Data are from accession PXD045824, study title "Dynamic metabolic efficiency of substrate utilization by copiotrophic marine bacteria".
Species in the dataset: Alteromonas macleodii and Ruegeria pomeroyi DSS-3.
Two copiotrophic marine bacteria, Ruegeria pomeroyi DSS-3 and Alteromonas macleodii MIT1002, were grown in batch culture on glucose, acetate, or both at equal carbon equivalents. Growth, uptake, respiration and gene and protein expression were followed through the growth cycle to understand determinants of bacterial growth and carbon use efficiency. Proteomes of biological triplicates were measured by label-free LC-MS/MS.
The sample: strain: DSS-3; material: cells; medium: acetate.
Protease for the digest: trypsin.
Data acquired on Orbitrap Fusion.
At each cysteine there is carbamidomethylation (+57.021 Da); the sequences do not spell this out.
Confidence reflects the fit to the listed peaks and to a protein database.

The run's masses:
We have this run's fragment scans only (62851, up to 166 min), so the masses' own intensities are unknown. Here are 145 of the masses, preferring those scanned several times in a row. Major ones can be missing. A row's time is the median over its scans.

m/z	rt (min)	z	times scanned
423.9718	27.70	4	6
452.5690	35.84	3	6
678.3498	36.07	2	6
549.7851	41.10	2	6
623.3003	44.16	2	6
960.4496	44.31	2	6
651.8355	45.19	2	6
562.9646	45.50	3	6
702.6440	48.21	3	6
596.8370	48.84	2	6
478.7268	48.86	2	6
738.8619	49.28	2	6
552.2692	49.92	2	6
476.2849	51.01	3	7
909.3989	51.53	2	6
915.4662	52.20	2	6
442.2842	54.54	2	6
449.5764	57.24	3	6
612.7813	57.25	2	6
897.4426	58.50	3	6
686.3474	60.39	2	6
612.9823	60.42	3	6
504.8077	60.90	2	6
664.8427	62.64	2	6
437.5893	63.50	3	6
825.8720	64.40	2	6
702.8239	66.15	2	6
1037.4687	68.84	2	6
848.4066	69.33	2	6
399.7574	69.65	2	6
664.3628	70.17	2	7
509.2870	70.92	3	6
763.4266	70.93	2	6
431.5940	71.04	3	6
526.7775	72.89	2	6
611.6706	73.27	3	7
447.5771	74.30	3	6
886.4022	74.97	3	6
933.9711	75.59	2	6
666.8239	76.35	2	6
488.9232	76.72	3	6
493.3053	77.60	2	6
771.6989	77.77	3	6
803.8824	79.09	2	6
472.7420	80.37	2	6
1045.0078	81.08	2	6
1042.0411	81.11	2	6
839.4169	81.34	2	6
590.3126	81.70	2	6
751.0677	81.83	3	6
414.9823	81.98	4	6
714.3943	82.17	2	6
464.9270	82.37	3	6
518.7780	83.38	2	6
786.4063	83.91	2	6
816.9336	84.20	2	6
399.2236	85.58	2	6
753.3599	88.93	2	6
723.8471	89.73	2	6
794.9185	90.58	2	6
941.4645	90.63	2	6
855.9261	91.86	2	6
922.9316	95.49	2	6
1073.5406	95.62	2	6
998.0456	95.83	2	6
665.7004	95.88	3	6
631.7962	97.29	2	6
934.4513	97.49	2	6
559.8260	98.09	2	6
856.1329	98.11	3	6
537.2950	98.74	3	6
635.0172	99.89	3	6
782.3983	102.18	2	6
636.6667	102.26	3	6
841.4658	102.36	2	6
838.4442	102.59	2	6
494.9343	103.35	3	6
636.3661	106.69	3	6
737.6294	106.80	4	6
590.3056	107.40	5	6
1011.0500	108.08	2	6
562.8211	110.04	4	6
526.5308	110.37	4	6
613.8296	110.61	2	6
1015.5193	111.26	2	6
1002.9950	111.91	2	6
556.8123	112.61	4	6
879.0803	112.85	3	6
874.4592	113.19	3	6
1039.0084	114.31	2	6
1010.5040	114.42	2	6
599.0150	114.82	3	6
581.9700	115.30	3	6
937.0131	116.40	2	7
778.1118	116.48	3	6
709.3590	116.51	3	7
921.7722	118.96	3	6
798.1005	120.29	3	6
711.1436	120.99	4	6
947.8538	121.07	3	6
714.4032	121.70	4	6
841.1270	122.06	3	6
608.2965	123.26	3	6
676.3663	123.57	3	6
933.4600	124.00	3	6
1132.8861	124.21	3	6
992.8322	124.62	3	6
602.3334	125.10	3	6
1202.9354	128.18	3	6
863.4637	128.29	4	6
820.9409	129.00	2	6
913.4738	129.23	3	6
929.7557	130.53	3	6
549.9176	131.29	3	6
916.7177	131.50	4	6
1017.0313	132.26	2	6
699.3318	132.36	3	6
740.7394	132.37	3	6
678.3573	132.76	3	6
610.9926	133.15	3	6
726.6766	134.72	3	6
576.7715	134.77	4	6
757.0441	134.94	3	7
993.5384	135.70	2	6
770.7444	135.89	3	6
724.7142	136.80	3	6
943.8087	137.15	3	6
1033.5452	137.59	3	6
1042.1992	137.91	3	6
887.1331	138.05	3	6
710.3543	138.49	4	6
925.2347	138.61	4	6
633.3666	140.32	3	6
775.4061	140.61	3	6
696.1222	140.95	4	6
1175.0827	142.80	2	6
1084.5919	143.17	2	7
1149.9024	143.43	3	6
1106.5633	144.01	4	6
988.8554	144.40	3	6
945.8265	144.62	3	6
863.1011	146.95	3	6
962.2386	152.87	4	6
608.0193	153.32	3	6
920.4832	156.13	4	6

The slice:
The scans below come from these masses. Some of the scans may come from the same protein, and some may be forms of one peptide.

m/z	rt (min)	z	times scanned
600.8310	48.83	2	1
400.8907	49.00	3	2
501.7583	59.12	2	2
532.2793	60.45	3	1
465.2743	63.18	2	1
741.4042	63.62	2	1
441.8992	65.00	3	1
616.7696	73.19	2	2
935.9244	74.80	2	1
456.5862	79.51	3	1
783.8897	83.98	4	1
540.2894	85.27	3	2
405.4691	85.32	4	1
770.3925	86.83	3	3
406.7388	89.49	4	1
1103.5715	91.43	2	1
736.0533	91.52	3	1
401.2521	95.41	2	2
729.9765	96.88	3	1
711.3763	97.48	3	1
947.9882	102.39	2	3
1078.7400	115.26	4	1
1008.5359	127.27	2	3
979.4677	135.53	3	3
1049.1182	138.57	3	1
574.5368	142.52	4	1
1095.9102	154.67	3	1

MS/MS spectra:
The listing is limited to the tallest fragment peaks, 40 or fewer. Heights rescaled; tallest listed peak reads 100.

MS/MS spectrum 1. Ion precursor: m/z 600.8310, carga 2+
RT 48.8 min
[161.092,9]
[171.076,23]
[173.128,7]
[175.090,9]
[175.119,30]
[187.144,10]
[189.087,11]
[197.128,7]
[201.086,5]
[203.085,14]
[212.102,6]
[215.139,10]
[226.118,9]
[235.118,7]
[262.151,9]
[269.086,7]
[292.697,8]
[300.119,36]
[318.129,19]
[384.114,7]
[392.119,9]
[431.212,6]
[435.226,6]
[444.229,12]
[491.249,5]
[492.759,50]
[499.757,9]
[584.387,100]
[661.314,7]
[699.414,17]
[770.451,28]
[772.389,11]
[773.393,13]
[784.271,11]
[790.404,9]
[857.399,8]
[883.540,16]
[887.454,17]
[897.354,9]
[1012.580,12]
Identified fragments: 161.09 is a2 | 171.08 is b2-H2O | 175.12 is y1 | 189.09 is b2 | 292.70 is y5^2 | 300.12 is b3-H2O | 318.13 is b3 | 431.21 is b4 | 584.39 is y5 | 699.41 is y6 | 770.45 is y7 | 883.54 is y8 | 1012.58 is y9
Suggested sequence: STELADPALKR (confidence 99%)
From: Peptidase, M48 family (SPO2517, Q5LQH3)

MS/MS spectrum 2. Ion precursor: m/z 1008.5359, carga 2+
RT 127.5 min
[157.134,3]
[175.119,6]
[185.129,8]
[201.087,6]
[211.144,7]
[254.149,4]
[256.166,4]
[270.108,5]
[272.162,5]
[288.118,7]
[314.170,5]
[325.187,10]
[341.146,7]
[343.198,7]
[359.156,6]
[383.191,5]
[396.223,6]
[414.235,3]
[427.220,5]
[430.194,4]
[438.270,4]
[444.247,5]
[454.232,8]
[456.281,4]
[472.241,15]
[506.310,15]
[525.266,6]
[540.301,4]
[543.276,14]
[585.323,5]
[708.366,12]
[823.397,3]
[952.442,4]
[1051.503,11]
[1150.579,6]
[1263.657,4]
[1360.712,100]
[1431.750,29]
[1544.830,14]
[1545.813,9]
Identified fragments: 157.13 is a2 | 175.12 is y1 | 185.13 is b2 | 201.09 is AE internal | 211.14 is PL internal | 254.15 is SAL-H2O internal | 256.17 is ALA internal | 270.11 is AES-H2O internal | 272.16 is SAL internal | 288.12 is AES internal | 314.17 is b3 | 343.20 is SALA internal | 359.16 is AESA internal | 383.19 is b4-H2O | 444.25 is a5 | 454.23 is b5-H2O | 472.24 is b5 | 506.31 is y4 | 585.32 is b6 | 708.37 is y6 | 823.40 is y7 | 952.44 is y8 | 1051.50 is y9 | 1150.58 is y10 | 1263.66 is y11 | 1360.71 is y12 | 1431.75 is y13 | 1544.83 is y14
Suggested sequence: IAESALAPLVVEDSDAFLR (confidence 99%)
From: Aldehyde dehydrogenase, putative (SPO2608, Q5LQ87)

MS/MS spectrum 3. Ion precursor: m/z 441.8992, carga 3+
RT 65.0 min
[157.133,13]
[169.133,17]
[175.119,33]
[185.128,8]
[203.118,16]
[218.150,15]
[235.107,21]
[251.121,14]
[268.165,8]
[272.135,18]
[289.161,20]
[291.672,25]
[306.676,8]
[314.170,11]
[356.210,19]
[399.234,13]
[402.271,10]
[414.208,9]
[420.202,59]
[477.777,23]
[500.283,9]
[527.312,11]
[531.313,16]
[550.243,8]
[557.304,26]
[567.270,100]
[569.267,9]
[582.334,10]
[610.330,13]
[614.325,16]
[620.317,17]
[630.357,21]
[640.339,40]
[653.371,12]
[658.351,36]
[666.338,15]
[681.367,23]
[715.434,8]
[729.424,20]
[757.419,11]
Identified fragments: 175.12 is y1 | 272.14 is y2-NH3 | 289.16 is y2 | 399.23 is b3 | 420.20 is y3 | 500.28 is b4 | 550.24 is y4-NH3 | 557.30 is b5 | 567.27 is y4 | 630.36 is a6 | 640.34 is b6-H2O | 658.35 is b6 | 666.34 is y5 | 729.42 is a7 | 757.42 is b7
Suggested sequence: RLETGTVFMNR (confidence 99%)
From: Aldehyde dehydrogenase, putative (SPO2608, Q5LQ87)

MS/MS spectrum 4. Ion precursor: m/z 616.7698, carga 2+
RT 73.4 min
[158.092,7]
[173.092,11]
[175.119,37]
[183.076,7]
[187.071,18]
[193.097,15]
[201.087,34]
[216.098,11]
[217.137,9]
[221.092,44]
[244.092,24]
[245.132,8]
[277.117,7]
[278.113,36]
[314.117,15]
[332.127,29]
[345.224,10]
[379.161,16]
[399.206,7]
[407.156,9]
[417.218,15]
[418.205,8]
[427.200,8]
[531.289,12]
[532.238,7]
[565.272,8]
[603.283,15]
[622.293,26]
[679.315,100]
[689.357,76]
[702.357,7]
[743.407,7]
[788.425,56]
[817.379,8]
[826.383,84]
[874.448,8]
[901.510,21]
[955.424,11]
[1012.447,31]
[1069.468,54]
Identified fragments: 158.09 is y1-NH3 | 175.12 is y1 | 187.07 is GE internal | 193.10 is a2 | 216.10 is NE-CO internal | 221.09 is b2 | 244.09 is NE internal | 277.12 is EF internal | 278.11 is b3 | 379.16 is a4 | 407.16 is b4 | 418.21 is y3 | 565.27 is y4 | 622.29 is y5 | 679.32 is y6 | 826.38 is y7 | 955.42 is y8 | 1012.45 is y9 | 1069.47 is y10
Suggested sequence: YGGEFGGFNER (confidence 99%)
From: Aldehyde dehydrogenase, putative (SPO2608, Q5LQ87)
Further peaks fit a co-eluting peptide: EAMLVASGEIGR (2+, m/z 616.82): 201.09 is b2 | 332.13 is b3 | 345.22 is y3 | 531.29 is y5 | 689.36 is y7 | 788.43 is y8 | 901.51 is y9

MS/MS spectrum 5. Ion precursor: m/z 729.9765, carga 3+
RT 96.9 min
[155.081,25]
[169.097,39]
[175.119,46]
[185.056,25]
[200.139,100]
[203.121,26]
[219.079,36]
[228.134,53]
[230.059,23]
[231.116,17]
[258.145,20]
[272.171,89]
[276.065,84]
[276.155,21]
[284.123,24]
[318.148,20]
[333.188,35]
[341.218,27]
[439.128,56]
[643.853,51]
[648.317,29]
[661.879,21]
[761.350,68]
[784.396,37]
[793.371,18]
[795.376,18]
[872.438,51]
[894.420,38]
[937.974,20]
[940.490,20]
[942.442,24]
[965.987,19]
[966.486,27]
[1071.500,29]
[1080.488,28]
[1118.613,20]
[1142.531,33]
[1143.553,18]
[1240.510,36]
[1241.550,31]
Identified fragments: 175.12 is y1 | 276.07 is b2 | 284.12 is DPA internal | 333.19 is y3 | 439.13 is b3 | 761.35 is y13^2 | 1080.49 is y9 | 1240.51 is y10
Suggested sequence: CDYLDPALCWTGCKDTGR (confidence 99%)
From: Aldehyde dehydrogenase, putative (SPO2608, Q5LQ87)

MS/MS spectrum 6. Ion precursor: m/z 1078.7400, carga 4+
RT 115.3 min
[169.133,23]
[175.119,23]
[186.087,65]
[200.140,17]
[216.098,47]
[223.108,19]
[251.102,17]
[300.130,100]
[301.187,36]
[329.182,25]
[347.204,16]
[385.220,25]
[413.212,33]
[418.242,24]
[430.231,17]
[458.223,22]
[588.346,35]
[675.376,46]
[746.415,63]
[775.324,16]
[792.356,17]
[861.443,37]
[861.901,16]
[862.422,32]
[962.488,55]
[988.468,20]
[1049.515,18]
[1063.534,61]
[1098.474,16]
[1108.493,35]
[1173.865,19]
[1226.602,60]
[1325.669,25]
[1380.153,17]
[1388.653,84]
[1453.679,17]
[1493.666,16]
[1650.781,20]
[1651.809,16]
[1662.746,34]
Identified fragments: none made
Suggested sequence: not identified

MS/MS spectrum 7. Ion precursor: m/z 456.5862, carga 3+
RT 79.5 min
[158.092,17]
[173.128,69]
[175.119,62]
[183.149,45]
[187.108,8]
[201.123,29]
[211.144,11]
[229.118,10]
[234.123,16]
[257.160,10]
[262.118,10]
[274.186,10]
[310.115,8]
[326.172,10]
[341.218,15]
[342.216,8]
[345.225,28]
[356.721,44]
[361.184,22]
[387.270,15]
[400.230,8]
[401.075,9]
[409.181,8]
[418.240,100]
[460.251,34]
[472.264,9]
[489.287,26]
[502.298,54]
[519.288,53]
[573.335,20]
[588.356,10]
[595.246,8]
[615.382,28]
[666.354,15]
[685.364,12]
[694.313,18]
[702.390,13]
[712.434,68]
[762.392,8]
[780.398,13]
Identified fragments: 158.09 is y1-NH3 | 175.12 is y1 | 211.14 is b2-NH3 | 257.16 is y2-NH3 | 274.19 is y2 | 342.22 is b3 | 361.18 is VNF internal | 400.23 is y4-H2O | 418.24 is y4 | 489.29 is b4 | 519.29 is y5 | 588.36 is b5 | 666.35 is y6 | 685.36 is b6-NH3 | 702.39 is b6 | 762.39 is y7-H2O | 780.40 is y7
Suggested sequence: KVNFVNFTGSVR (confidence 99%)
From: Aldehyde dehydrogenase, putative (SPO2608, Q5LQ87)
Further peaks fit a co-eluting peptide: VDGHVDAVLDAVR (3+, m/z 455.91): 345.23 is y3 | 409.18 is b4 | 460.25 is y4 | 573.34 is y5 | 694.31 is b7

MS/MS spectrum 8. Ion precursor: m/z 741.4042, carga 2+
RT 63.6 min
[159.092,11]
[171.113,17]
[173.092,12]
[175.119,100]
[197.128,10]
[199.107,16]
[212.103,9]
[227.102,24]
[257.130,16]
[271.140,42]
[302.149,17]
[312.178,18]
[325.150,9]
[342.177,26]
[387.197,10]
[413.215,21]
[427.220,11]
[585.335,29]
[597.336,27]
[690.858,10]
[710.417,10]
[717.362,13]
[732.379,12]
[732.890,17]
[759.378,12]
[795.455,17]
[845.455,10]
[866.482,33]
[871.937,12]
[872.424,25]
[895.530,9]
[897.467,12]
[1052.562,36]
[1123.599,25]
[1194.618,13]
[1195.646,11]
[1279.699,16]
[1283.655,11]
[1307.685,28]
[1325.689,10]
Identified fragments: 159.09 is immonium W | 175.12 is y1 | 271.14 is b3 | 325.15 is b4-NH3 | 342.18 is b4 | 413.22 is b5 | 585.34 is y5 | 597.34 is y11-H2O^2 | 732.89 is prec-NH3^2 | 866.48 is y8-NH3 | 897.47 is b9 | 1052.56 is y9-NH3 | 1123.60 is y10-NH3 | 1307.69 is b13
Suggested sequence: AAQAAWAARPLAER (confidence 90%)
From: Aldehyde dehydrogenase, putative (SPO2608, Q5LQ87)
Further peaks fit a co-eluting peptide: TPSDDAGKLPLPDR (2+, m/z 741.39): 199.11 is b2 | 387.20 is y3 | 710.42 is y6 | 895.53 is y8 | 1283.66 is y12

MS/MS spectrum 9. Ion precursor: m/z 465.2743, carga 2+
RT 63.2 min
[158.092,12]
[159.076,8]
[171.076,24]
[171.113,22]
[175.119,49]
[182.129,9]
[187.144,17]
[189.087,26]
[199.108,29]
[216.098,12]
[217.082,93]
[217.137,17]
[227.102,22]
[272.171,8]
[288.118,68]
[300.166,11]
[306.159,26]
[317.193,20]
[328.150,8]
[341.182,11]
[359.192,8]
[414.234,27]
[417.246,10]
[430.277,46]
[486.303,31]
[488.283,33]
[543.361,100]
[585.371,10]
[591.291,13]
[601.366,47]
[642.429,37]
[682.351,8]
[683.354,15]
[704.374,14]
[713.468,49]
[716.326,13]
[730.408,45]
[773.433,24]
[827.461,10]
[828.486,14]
Identified fragments: 158.09 is y1-NH3 | 171.11 is AV internal | 175.12 is y1 | 189.09 is a2 | 217.08 is b2 | 288.12 is b3 | 300.17 is y3-NH3 | 317.19 is y3 | 430.28 is y4 | 543.36 is y5 | 642.43 is y6 | 713.47 is y7 | 828.49 is y8
Suggested sequence: TDAVLLAAR (confidence 99%)
From: N5-carboxyaminoimidazole ribonucleotide synthase (purK, Q5LV10)
Further peaks fit a co-eluting peptide: SAGMVPTIR (2+, m/z 466.26): 159.08 is b2 | 216.10 is b3 | 486.30 is y4 | 585.37 is y5 | 773.43 is y7

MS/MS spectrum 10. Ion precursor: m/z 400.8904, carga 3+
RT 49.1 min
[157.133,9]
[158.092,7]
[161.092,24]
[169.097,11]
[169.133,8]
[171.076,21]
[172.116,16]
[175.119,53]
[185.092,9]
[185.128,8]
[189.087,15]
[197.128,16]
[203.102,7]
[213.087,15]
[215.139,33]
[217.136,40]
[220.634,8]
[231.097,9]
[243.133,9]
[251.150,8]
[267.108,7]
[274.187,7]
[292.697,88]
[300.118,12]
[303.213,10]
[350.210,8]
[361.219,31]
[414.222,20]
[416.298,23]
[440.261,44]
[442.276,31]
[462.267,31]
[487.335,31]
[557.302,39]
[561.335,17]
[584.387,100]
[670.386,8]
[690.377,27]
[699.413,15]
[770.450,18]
Same neutral mass as scan 1, in a different charge state and at about the same time. Recurring here: that scan's b2, y1, y5, y5^2, y6 and y7.
Identified fragments: 157.13 is LA-CO internal | 158.09 is y1-NH3 | 161.09 is a2 | 169.10 is PA internal | 171.08 is b2-H2O | 175.12 is y1 | 185.09 is DP-CO internal | 185.13 is LA internal | 189.09 is b2 | 203.10 is TE-CO internal | 213.09 is DP internal | 215.14 is EL-CO internal | 231.10 is TE internal | 243.13 is EL internal | 292.70 is y5^2 | 300.12 is b3-H2O | 303.21 is y2 | 350.21 is y6^2 | 416.30 is y3 | 442.28 is y8^2 | 487.34 is y4 | 584.39 is y5 | 699.41 is y6 | 770.45 is y7
Suggested sequence: STELADPALKR (confidence 99%)
From: Peptidase, M48 family (SPO2517, Q5LQH3)
Further peaks fit a co-eluting peptide: DGSLHEVTSVR (3+, m/z 400.54): 274.19 is y2 | 361.22 is y3 | 462.27 is y4 | 561.34 is y5 | 690.38 is y6

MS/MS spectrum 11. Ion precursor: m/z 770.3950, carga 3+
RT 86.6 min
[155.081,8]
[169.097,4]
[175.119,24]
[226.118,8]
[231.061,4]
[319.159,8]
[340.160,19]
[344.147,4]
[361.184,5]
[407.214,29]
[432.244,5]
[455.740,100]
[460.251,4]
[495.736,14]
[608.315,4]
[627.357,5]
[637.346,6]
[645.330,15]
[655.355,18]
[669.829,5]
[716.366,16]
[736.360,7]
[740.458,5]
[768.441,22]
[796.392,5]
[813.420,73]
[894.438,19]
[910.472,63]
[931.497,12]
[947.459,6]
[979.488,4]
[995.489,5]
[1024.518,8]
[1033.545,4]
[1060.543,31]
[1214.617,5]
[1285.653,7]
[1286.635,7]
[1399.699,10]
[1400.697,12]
Identified fragments: 155.08 is PG internal | 169.10 is PA internal | 175.12 is y1 | 226.12 is PGA internal | 340.16 is PGAN internal | 361.18 is y3 | 407.21 is y8^2 | 455.74 is y9^2 | 460.25 is y4 | 627.36 is a6 | 637.35 is b6-H2O | 645.33 is y6 | 655.36 is b6 | 716.37 is y7 | 768.44 is b7 | 796.39 is y8-NH3 | 813.42 is y8 | 910.47 is y9 | 931.50 is b8 | 1024.52 is y10 | 1060.54 is b9 | 1214.62 is b11 | 1285.65 is b12 | 1399.70 is b13 | 1400.70 is b13 13C
Suggested sequence: LGFVTHIYEPGANPPAGQVADR (confidence 99%)
From: N5-carboxyaminoimidazole ribonucleotide synthase (purK, Q5LV10)

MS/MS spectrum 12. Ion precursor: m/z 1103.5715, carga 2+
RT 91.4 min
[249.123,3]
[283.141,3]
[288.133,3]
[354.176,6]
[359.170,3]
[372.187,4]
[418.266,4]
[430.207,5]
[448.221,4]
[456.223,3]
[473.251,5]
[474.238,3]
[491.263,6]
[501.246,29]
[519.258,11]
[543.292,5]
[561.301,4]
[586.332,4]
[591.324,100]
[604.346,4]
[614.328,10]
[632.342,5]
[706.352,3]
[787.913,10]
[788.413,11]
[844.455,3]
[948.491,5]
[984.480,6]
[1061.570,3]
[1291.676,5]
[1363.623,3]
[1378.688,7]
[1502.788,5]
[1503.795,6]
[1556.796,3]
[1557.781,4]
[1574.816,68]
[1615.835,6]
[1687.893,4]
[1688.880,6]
Identified fragments: 249.12 is TF internal | 354.18 is b5-H2O | 372.19 is b5 | 491.26 is a6 | 501.25 is b6-H2O | 519.26 is b6 | 591.32 is y5 | 604.35 is a7 | 614.33 is b7-H2O | 632.34 is b7 | 706.35 is y6 | 787.91 is y15^2 | 788.41 is y15^2 13C | 844.46 is y16^2 | 948.49 is y9 | 1061.57 is y10 | 1291.68 is y12 | 1378.69 is y13 | 1556.80 is y15-H2O | 1557.78 is y15-NH3 | 1574.82 is y15 | 1615.84 is b17 | 1687.89 is y16
Suggested sequence: AAAGTFIPVSTELGGKDPGYVR (confidence 90%)
From: Aldehyde dehydrogenase, putative (SPO2608, Q5LQ87)

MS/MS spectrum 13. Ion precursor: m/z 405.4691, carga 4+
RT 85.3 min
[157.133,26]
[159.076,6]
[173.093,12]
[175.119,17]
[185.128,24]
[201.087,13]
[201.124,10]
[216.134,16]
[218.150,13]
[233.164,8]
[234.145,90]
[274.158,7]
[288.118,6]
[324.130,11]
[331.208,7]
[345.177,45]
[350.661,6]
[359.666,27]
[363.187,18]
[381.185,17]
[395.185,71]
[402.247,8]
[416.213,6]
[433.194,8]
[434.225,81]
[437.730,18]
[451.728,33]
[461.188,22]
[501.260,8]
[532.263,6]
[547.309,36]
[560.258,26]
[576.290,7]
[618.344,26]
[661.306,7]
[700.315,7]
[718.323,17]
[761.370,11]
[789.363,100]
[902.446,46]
Identified fragments: 157.13 is AL-CO internal | 159.08 is a2 | 173.09 is y3-H2O^2 | 185.13 is AL internal | 201.09 is AE internal | 201.12 is VT internal | 216.13 is y2-H2O | 234.15 is y2 | 274.16 is y5^2 | 288.12 is AES internal | 324.13 is b3 | 345.18 is y3-H2O | 350.66 is b7-H2O^2 | 359.67 is b7^2 | 363.19 is y3 | 395.19 is b8^2 | 416.21 is y4-H2O | 433.19 is a4 | 434.23 is y4 | 451.73 is b9^2 | 461.19 is b4 | 501.26 is b10^2 | 532.26 is a5 | 547.31 is y5 | 560.26 is b5 | 618.34 is y6 | 661.31 is b6 | 700.32 is b7-H2O | 718.32 is b7 | 761.37 is a8 | 789.36 is b8 | 902.45 is b9
Suggested sequence: DAHHVTGALVALAESK (confidence 99%)
From: Argininosuccinate lyase (argH, Q5LXC0)

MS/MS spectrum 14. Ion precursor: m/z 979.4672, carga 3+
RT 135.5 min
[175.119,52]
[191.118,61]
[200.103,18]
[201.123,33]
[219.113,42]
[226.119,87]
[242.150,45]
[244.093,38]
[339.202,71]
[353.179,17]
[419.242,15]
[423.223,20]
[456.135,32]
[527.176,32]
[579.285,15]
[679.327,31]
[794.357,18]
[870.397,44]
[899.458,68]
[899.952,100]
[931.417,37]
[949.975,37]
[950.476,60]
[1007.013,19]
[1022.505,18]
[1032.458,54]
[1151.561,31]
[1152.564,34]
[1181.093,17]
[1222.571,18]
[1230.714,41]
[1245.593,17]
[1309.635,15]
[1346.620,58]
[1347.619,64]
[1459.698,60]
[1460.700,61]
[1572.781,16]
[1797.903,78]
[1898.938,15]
Identified fragments: 175.12 is y1 | 191.12 is a2 | 200.10 is AQ internal | 201.12 is VT internal | 219.11 is b2 | 226.12 is PQ internal | 242.15 is QI internal | 244.09 is QD internal | 339.20 is PQI internal | 419.24 is y3 | 679.33 is y5 | 794.36 is y6 | 899.46 is y15^2 | 899.95 is y15^2 13C | 931.42 is y7 | 949.98 is y16^2 | 950.48 is y16^2 13C | 1032.46 is y8 | 1245.59 is y10 | 1346.62 is y11 | 1347.62 is y11 13C | 1459.70 is y12 | 1460.70 is y12 13C | 1572.78 is y13 | 1797.90 is y15 | 1898.94 is y16
Suggested sequence: FAQDDGGAYLTPQILTNVTHDMEIMR (confidence 99%)
From: Aldehyde dehydrogenase, putative (SPO2608, Q5LQ87)

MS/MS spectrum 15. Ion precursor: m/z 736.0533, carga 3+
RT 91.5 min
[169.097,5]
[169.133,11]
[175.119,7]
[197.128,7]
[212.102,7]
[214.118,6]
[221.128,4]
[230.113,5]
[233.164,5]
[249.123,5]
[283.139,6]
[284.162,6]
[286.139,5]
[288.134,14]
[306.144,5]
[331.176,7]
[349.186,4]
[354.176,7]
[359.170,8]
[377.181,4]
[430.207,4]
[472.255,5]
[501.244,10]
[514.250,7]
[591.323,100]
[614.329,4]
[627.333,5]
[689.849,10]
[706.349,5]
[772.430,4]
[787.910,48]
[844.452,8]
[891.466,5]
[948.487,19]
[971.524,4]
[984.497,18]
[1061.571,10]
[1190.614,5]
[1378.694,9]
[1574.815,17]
Same neutral mass as scan 12, in a different charge state and at about the same time. Recurring here: that scan's y5, y6, y9, y10, y13, y15, y15^2 and y16^2.
Identified fragments: 169.13 is PV-CO internal | 175.12 is y1 | 197.13 is PV internal | 212.10 is AGT-H2O internal | 214.12 is b3 | 221.13 is TF-CO internal | 230.11 is AGT internal | 249.12 is TF internal | 284.16 is PVS internal | 288.13 is GTF-H2O internal | 306.14 is GTF internal | 354.18 is b5-H2O | 377.18 is AGTF internal | 501.24 is b6-H2O | 514.25 is PVSTE internal | 591.32 is y5 | 614.33 is b7-H2O | 627.33 is PVSTEL internal | 689.85 is y13^2 | 706.35 is y6 | 787.91 is y15^2 | 844.45 is y16^2 | 891.47 is y8 | 948.49 is y9 | 1061.57 is y10 | 1190.61 is y11 | 1378.69 is y13 | 1574.82 is y15
Suggested sequence: AAAGTFIPVSTELGGKDPGYVR (confidence 99%)
From: Aldehyde dehydrogenase, putative (SPO2608, Q5LQ87)

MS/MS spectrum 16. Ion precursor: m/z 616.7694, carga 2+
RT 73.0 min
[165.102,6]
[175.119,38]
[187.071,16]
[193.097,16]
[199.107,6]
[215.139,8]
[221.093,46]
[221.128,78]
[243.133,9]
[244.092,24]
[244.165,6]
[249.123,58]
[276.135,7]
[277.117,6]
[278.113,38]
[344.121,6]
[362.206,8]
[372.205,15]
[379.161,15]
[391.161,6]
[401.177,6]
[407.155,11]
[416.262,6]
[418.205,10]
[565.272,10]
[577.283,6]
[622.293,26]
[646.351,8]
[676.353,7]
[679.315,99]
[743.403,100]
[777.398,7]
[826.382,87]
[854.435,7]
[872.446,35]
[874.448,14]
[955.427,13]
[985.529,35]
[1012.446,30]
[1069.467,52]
Same precursor as scan 4 and at about the same time. Shared peaks include scan 4's y3, y4, y5, y6, y7, y8, y9 and y10.
Identified fragments: 175.12 is y1 | 187.07 is GE internal | 193.10 is a2 | 221.09 is b2 | 244.09 is NE internal | 277.12 is EF internal | 278.11 is b3 | 379.16 is a4 | 391.16 is FNE internal | 401.18 is y3-NH3 | 407.16 is b4 | 418.21 is y3 | 565.27 is y4 | 622.29 is y5 | 679.32 is y6 | 826.38 is y7 | 955.43 is y8 | 1012.45 is y9 | 1069.47 is y10
Suggested sequence: YGGEFGGFNER (confidence 99%)
From: Aldehyde dehydrogenase, putative (SPO2608, Q5LQ87)
Further peaks fit a co-eluting peptide: TFIEPTEQIR (2+, m/z 617.33): 249.12 is b2 | 362.21 is b3 | 416.26 is y3 | 646.35 is y5 | 743.40 is y6 | 872.45 is y7 | 985.53 is y8

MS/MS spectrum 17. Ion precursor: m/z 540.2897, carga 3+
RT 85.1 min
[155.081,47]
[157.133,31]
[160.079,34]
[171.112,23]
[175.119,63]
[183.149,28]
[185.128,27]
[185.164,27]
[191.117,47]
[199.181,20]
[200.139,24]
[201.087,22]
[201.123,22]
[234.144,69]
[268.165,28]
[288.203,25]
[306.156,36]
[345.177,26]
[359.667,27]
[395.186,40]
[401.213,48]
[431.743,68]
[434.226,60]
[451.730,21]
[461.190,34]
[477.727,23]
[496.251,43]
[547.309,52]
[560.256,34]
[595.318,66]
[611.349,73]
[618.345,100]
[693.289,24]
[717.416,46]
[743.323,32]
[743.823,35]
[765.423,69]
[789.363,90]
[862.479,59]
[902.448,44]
The same neutral mass as scan 13, at another charge and at about the same time. The peaks in common include scan 13's b8, b8^2, b9, b9^2, y2, y4, y5 and y6.
Identified fragments: 234.14 is y2 | 345.18 is y3-H2O | 359.67 is b7^2 | 395.19 is b8^2 | 434.23 is y4 | 451.73 is b9^2 | 461.19 is b4 | 547.31 is y5 | 560.26 is b5 | 618.35 is y6 | 717.42 is y7 | 789.36 is b8 | 902.45 is b9
Suggested sequence: DAHHVTGALVALAESK (confidence 99%)
From: Argininosuccinate lyase (argH, Q5LXC0)

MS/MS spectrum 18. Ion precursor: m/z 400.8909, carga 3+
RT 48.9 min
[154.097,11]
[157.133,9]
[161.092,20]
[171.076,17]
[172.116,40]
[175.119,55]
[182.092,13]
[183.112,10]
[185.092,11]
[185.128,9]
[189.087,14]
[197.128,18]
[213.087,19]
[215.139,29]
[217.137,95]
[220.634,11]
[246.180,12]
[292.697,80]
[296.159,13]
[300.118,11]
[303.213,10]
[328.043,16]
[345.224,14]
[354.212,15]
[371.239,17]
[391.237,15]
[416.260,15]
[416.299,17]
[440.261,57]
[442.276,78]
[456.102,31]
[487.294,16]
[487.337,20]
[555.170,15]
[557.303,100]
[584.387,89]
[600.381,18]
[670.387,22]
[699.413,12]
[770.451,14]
The same precursor as scan 10 and at about the same time. Shared peaks include that scan's y1, y2, y3, y4, y5, y5^2, y6 and y7.
Identified fragments: 157.13 is LA-CO internal | 161.09 is a2 | 171.08 is b2-H2O | 175.12 is y1 | 185.09 is DP-CO internal | 185.13 is LA internal | 189.09 is b2 | 213.09 is DP internal | 292.70 is y5^2 | 300.12 is b3-H2O | 303.21 is y2 | 416.30 is y3 | 487.34 is y4 | 584.39 is y5 | 699.41 is y6 | 770.45 is y7
Suggested sequence: STELADPALKR (confidence 99%)
From: Peptidase, M48 family (SPO2517, Q5LQH3)

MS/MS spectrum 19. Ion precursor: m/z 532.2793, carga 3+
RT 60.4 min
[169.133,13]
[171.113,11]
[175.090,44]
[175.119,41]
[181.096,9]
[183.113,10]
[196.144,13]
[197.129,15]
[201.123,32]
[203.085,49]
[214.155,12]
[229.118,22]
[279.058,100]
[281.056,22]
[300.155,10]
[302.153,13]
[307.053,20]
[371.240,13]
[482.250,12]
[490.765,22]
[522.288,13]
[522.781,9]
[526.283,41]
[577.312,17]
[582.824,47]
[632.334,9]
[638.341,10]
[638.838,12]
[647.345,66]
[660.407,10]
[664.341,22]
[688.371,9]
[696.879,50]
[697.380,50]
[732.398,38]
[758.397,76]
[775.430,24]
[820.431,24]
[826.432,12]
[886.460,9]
Identified fragments: 169.13 is PV-CO internal | 171.11 is AV internal | 175.09 is a2 | 175.12 is y1 | 197.13 is PV internal | 201.12 is VE-CO internal | 203.09 is b2 | 229.12 is VE internal | 300.16 is AVE internal | 302.15 is b3 | 371.24 is y3 | 482.25 is y8-NH3^2 | 490.77 is y8^2 | 526.28 is y9^2 | 582.82 is y10^2 | 638.34 is y11-H2O^2 | 638.84 is y11-NH3^2 | 647.35 is y11^2 | 688.37 is y12-NH3^2 | 696.88 is y12^2 | 697.38 is y12^2 13C | 732.40 is y13^2 | 826.43 is y7-NH3
Suggested sequence: MAVELAHQMGRPVR (confidence 99%)
From: Aldehyde dehydrogenase, putative (SPO2608, Q5LQ87)

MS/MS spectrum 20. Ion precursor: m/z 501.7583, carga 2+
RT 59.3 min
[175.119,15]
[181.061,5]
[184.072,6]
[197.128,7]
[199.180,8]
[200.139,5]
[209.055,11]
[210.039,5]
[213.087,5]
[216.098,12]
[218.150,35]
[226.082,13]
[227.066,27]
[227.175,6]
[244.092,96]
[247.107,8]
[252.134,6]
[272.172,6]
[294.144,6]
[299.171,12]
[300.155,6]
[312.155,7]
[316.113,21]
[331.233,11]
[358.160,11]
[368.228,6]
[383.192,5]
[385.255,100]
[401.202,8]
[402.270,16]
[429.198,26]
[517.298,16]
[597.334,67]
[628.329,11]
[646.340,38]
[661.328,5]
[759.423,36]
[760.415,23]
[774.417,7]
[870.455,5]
Identified fragments: 200.14 is y2-H2O | 216.10 is a2 | 218.15 is y2 | 226.08 is b2-H2O | 227.07 is b2-NH3 | 244.09 is b2 | 300.16 is DAI internal | 316.11 is EDA internal | 331.23 is y3 | 358.16 is IED internal | 402.27 is y4 | 429.20 is IEDA internal | 517.30 is y5 | 628.33 is y6-H2O | 646.34 is y6 | 759.42 is y7 | 870.46 is y8-NH3
Suggested sequence: DQIEDAIAK (confidence 99%)
From: Aldehyde dehydrogenase, putative (SPO2608, Q5LQ87)

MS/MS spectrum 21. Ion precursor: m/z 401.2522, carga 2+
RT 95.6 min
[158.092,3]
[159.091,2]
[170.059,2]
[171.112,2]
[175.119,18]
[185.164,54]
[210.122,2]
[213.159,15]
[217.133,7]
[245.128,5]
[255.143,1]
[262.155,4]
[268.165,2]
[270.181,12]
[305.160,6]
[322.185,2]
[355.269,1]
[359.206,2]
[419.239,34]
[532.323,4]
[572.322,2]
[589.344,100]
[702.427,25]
Identified fragments: 158.09 is y1-NH3 | 171.11 is LG internal | 175.12 is y1 | 185.16 is a2 | 213.16 is b2 | 217.13 is PF-CO internal | 245.13 is PF internal | 268.17 is GLP internal | 270.18 is b3 | 305.16 is y2-NH3 | 322.19 is y2 | 419.24 is y3 | 532.32 is y4 | 572.32 is y5-NH3 | 589.34 is y5 | 702.43 is y6
Suggested sequence: VLGLPFR (confidence 99%)
From: Argininosuccinate lyase (argH, Q5LXC0)

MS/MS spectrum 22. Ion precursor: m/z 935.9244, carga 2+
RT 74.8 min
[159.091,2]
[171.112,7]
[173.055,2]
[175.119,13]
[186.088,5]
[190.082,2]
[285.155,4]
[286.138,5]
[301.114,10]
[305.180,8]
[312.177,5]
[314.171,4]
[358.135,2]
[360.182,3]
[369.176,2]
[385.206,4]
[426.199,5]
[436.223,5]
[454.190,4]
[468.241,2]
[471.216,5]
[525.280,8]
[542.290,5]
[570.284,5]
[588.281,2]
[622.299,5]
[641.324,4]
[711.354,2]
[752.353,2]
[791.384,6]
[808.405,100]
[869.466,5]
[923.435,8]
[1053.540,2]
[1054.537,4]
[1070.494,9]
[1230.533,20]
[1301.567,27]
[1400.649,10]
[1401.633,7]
Identified fragments: 171.11 is b2 | 173.06 is DG internal | 175.12 is y1 | 186.09 is GQ internal | 285.16 is GQV internal | 286.14 is b3 | 301.11 is DGQ internal | 312.18 is y2 | 454.19 is b5-NH3 | 471.22 is b5 | 525.28 is y4 | 542.29 is a6 | 570.28 is b6 | 641.32 is b7 | 711.35 is y6 | 791.38 is y7-NH3 | 808.41 is y7 | 923.44 is y8 | 1070.49 is y9 | 1230.53 is y10 | 1301.57 is y11 | 1400.65 is y12
Suggested sequence: GLDGQVACFDPGENVHR (confidence 99%)
From: N5-carboxyaminoimidazole ribonucleotide synthase (purK, Q5LV10)

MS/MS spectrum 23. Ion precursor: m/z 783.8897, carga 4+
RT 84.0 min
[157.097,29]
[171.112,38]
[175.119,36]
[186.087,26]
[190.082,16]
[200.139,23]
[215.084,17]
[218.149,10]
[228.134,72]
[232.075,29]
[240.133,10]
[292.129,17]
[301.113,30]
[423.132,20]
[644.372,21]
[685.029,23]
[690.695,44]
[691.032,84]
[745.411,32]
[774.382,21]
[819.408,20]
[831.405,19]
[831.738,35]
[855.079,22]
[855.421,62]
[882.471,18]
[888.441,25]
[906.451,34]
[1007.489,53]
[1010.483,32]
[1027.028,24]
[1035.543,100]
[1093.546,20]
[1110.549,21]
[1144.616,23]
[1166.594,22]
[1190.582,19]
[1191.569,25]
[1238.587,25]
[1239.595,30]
Identified fragments: 171.11 is b2 | 175.12 is y1 | 301.11 is DGQ internal | 423.13 is CFD internal | 644.37 is y6 | 690.70 is y19^3 | 691.03 is y19^3 13C | 745.41 is y7 | 831.41 is y22^3 | 831.74 is y22^3 13C | 855.08 is y23^3 | 855.42 is y23^3 13C | 882.47 is y8 | 1027.03 is y19-NH3^2 | 1035.54 is y19^2 | 1166.59 is y21^2
Suggested sequence: GLDGQVACFDPGENVHRDGILHTTTVPAR (confidence 90%)
From: N5-carboxyaminoimidazole ribonucleotide synthase (purK, Q5LV10)

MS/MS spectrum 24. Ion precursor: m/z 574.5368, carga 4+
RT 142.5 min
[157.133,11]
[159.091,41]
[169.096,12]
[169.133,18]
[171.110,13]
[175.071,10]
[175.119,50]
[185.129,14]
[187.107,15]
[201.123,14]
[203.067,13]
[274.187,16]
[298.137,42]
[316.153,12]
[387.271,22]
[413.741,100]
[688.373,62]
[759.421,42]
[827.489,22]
Identified fragments: 157.13 is LA-CO internal | 159.09 is immonium W | 175.07 is a2 | 175.12 is y1 | 185.13 is LA internal | 201.12 is SL internal | 203.07 is b2 | 274.19 is y2 | 298.14 is b3-H2O | 316.15 is b3 | 387.27 is y3 | 688.37 is y5 | 759.42 is y6
Suggested sequence: DSLAAAAGSGFSTATDLADWLVR (confidence 90%)
From: Argininosuccinate lyase (argH, Q5LXC0)

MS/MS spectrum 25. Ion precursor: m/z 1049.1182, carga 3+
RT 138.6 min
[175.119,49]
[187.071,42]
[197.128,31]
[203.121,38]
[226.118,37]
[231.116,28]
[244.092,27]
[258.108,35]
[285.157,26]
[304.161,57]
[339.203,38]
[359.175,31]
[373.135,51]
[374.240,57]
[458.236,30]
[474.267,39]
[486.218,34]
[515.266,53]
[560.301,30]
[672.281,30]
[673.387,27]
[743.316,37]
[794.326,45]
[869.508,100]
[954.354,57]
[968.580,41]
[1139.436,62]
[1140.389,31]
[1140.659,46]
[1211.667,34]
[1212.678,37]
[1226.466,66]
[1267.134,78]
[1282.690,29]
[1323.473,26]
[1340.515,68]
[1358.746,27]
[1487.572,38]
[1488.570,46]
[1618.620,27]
Identified fragments: 175.12 is y1 | 187.07 is b2 | 244.09 is DGA internal | 258.11 is b3 | 304.16 is y2 | 373.14 is b4 | 474.27 is y4 | 486.22 is b5 | 672.28 is b7 | 743.32 is b8 | 794.33 is y6 | 954.35 is y7 | 1139.44 is y9 | 1226.47 is y10 | 1323.47 is y11-NH3 | 1340.52 is y11 | 1487.57 is y12 | 1488.57 is y12 13C | 1618.62 is y13
Suggested sequence: ADADLDAAVDTLIDGAMFNSGQCCCGIER (confidence 55%); or ADADLDAAVETLVDGAMFNSGQCCCGIER (confidence 40%)
More than one sequence is compatible with the scan.
From: Aldehyde dehydrogenase, putative (SPO2608, Q5LQ87), if the peptide is right

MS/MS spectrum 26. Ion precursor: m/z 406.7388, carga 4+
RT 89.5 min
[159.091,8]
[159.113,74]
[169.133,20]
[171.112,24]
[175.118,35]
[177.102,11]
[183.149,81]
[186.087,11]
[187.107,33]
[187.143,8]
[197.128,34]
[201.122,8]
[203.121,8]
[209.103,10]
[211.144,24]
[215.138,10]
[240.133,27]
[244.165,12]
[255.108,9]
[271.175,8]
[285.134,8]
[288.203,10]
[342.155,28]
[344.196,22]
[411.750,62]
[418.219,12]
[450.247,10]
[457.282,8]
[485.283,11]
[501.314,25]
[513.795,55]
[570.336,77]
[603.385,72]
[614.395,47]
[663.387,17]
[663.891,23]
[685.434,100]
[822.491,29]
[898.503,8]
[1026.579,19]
Identified fragments: 159.11 is SV-CO internal | 171.11 is GL internal | 186.09 is b3 | 187.11 is SV internal | 187.14 is LT-CO internal | 197.13 is LT-H2O internal | 201.12 is LS internal | 209.10 is HA internal | 215.14 is LT internal | 244.17 is y2 | 285.13 is FH internal | 342.16 is GFH internal | 411.75 is y7^2 | 485.28 is y8^2 | 501.31 is y4 | 513.80 is y9^2 | 570.34 is y10^2 | 614.40 is y5 | 663.39 is y12^2 | 663.89 is y12^2 13C | 685.43 is y6 | 822.49 is y7 | 1026.58 is y9
Suggested sequence: GAGLSVLGFHALTRPK (confidence 99%)
From: Aldehyde dehydrogenase, putative (SPO2608, Q5LQ87)

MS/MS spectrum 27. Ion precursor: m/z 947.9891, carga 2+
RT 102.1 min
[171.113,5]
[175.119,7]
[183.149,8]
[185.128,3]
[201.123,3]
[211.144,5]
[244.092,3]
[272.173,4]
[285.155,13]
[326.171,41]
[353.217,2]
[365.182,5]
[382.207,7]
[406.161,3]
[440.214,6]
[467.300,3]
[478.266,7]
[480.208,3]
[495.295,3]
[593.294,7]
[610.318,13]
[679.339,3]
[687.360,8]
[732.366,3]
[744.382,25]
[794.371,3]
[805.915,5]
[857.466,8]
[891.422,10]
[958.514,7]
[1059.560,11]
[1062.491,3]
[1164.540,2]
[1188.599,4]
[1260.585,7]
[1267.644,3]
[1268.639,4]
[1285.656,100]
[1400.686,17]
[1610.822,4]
Identified fragments: 171.11 is b2 | 175.12 is y1 | 183.15 is PL-CO internal | 211.14 is PL internal | 285.16 is b3 | 326.17 is PLD internal | 365.18 is b4-NH3 | 382.21 is b4 | 440.21 is NPLD internal | 467.30 is a5 | 478.27 is b5-NH3 | 495.30 is b5 | 593.29 is b6-NH3 | 610.32 is b6 | 687.36 is y6 | 744.38 is y7 | 805.92 is y15^2 | 857.47 is y8 | 958.51 is y9 | 1059.56 is y10 | 1188.60 is y11 | 1267.64 is y12-H2O | 1268.64 is y12-NH3 | 1285.66 is y12 | 1400.69 is y13 | 1610.82 is y15
Suggested sequence: LGNPLDPETTIGPMANVR (confidence 99%)
From: Aldehyde dehydrogenase, putative (SPO2608, Q5LQ87)

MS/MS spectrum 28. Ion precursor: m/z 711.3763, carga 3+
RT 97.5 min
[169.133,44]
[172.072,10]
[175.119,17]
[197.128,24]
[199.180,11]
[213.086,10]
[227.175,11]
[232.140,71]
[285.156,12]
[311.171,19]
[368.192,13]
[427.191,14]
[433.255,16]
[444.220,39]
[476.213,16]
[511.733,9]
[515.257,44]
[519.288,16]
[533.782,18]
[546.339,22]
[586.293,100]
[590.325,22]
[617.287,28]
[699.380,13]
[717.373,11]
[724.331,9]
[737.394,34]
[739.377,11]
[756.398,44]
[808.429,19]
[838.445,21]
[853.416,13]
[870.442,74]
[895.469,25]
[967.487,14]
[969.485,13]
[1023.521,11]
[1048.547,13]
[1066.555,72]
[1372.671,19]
Identified fragments: 169.13 is a2 | 172.07 is NG internal | 175.12 is y1 | 197.13 is b2 | 213.09 is DP internal | 232.14 is y2 | 285.16 is NGL internal | 311.17 is PVN internal | 368.19 is PVNG internal | 427.19 is y4-NH3 | 433.26 is b4 | 444.22 is y4 | 515.26 is y5 | 533.78 is b9^2 | 546.34 is b5 | 586.29 is y6 | 699.38 is y7 | 717.37 is b13^2 | 739.38 is y8-NH3 | 756.40 is y8 | 838.45 is b7 | 853.42 is y9-NH3 | 870.44 is y9 | 1048.55 is b9-H2O | 1066.56 is b9
Suggested sequence: VPVHIYEIDPVNGLAAPDGR (confidence 99%)
From: Peptidase, M48 family (SPO2517, Q5LQH3)
Further peaks fit a co-eluting peptide: VPDSPPMSASAAQSAFASVSAR (3+, m/z 712.01): 519.29 is y5 | 590.33 is y6 | 724.33 is b7 | 737.39 is y7 | 808.43 is y8 | 1023.52 is y10

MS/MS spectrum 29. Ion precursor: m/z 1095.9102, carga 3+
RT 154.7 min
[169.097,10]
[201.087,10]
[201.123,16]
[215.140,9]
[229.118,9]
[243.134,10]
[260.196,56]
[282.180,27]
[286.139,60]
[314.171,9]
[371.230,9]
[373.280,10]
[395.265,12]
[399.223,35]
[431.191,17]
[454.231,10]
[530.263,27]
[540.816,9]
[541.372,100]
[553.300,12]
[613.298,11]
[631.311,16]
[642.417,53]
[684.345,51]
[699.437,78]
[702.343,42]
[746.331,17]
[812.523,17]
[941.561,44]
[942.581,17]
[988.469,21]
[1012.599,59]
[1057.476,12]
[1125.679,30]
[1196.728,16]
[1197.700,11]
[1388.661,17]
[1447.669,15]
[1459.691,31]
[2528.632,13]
Identified fragments: 169.10 is AP internal | 201.09 is EA internal | 201.12 is a2 | 215.14 is LE-CO internal | 229.12 is b2 | 243.13 is LE internal | 260.20 is y2 | 282.18 is PAI internal | 286.14 is b3 | 314.17 is LEA internal | 371.23 is a4 | 373.28 is y3 | 395.27 is PAIL internal | 399.22 is b4 | 431.19 is PFAD internal | 530.26 is b5 | 541.37 is y5 | 613.30 is b6-H2O | 631.31 is b6 | 642.42 is y6 | 699.44 is y7 | 702.34 is b7 | 812.52 is y8 | 941.56 is y9 | 1012.60 is y10 | 1125.68 is y11 | 1196.73 is y12 | 1447.67 is b14
Suggested sequence: DLGLMTAPFADVTDLESLEAAIAEIGTPAILK (confidence 99%)
From: N5-carboxyaminoimidazole ribonucleotide synthase (purK, Q5LV10)

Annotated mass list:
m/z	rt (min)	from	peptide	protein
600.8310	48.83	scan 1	STELADPALKR	Peptidase, M48 family (Q5LQH3)
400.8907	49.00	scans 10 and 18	STELADPALKR	Peptidase, M48 family (Q5LQH3)
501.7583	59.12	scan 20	DQIEDAIAK	Aldehyde dehydrogenase, putative (Q5LQ87)
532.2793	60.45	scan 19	MAVELAHQMGRPVR	Aldehyde dehydrogenase, putative (Q5LQ87)
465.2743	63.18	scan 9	TDAVLLAAR	purK
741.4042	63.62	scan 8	AAQAAWAARPLAER	Aldehyde dehydrogenase, putative (Q5LQ87)
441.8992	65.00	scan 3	RLETGTVFMNR	Aldehyde dehydrogenase, putative (Q5LQ87)
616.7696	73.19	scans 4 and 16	YGGEFGGFNER	Aldehyde dehydrogenase, putative (Q5LQ87)
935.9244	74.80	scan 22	GLDGQVACFDPGENVHR	purK
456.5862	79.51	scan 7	KVNFVNFTGSVR	Aldehyde dehydrogenase, putative (Q5LQ87)
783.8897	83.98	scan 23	GLDGQVACFDPGENVHRDGILHTTTVPAR	purK
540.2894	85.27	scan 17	DAHHVTGALVALAESK	argH
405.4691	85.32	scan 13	DAHHVTGALVALAESK	argH
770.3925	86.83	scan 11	LGFVTHIYEPGANPPAGQVADR	purK
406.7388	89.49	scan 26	GAGLSVLGFHALTRPK	Aldehyde dehydrogenase, putative (Q5LQ87)
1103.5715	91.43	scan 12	AAAGTFIPVSTELGGKDPGYVR	Aldehyde dehydrogenase, putative (Q5LQ87)
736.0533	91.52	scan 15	AAAGTFIPVSTELGGKDPGYVR	Aldehyde dehydrogenase, putative (Q5LQ87)
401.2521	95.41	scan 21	VLGLPFR	argH
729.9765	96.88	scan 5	CDYLDPALCWTGCKDTGR	Aldehyde dehydrogenase, putative (Q5LQ87)
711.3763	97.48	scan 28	VPVHIYEIDPVNGLAAPDGR	Peptidase, M48 family (Q5LQH3)
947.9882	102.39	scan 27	LGNPLDPETTIGPMANVR	Aldehyde dehydrogenase, putative (Q5LQ87)
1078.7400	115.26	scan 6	unlabelled	-
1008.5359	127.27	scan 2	IAESALAPLVVEDSDAFLR	Aldehyde dehydrogenase, putative (Q5LQ87)
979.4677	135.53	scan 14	FAQDDGGAYLTPQILTNVTHDMEIMR	Aldehyde dehydrogenase, putative (Q5LQ87)
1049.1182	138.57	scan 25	ADADLDAAVDTLIDGAMFNSGQCCCGIER (uncertain)	Aldehyde dehydrogenase, putative (Q5LQ87), if the peptide is right
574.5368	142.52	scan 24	DSLAAAAGSGFSTATDLADWLVR	argH
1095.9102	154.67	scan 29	DLGLMTAPFADVTDLESLEAAIAEIGTPAILK	purK

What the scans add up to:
- Scans 1, 10, 18 and 28: 2 peptides of Peptidase, M48 family (SPO2517, Q5LQH3). These scans cover residues 33-43 and 57-76 of its 228 residues.
- Scans 2, 3, 4, 5, 7, 8, 12, 14, 15, 16, 19, 20, 26 and 27: 12 peptides of Aldehyde dehydrogenase, putative (SPO2608, Q5LQ87). These scans cover residues 36-49, 67-91, 98-116, 200-211, 219-240, 293-310, 317-325, 334-359 and 407-451 of its 458 residues. Scan 25 may belong here too.
- Scans 9, 11, 22, 23 and 29: 5 peptides of N5-carboxyaminoimidazole ribonucleotide synthase (purK, Q5LV10). These scans cover residues 30-51, 116-147, 198-226 and 233-241 of its 357 residues.
- Scans 13, 17, 21 and 24: 3 peptides of Argininosuccinate lyase (argH, Q5LXC0). These scans cover residues 359-404 of its 463 residues.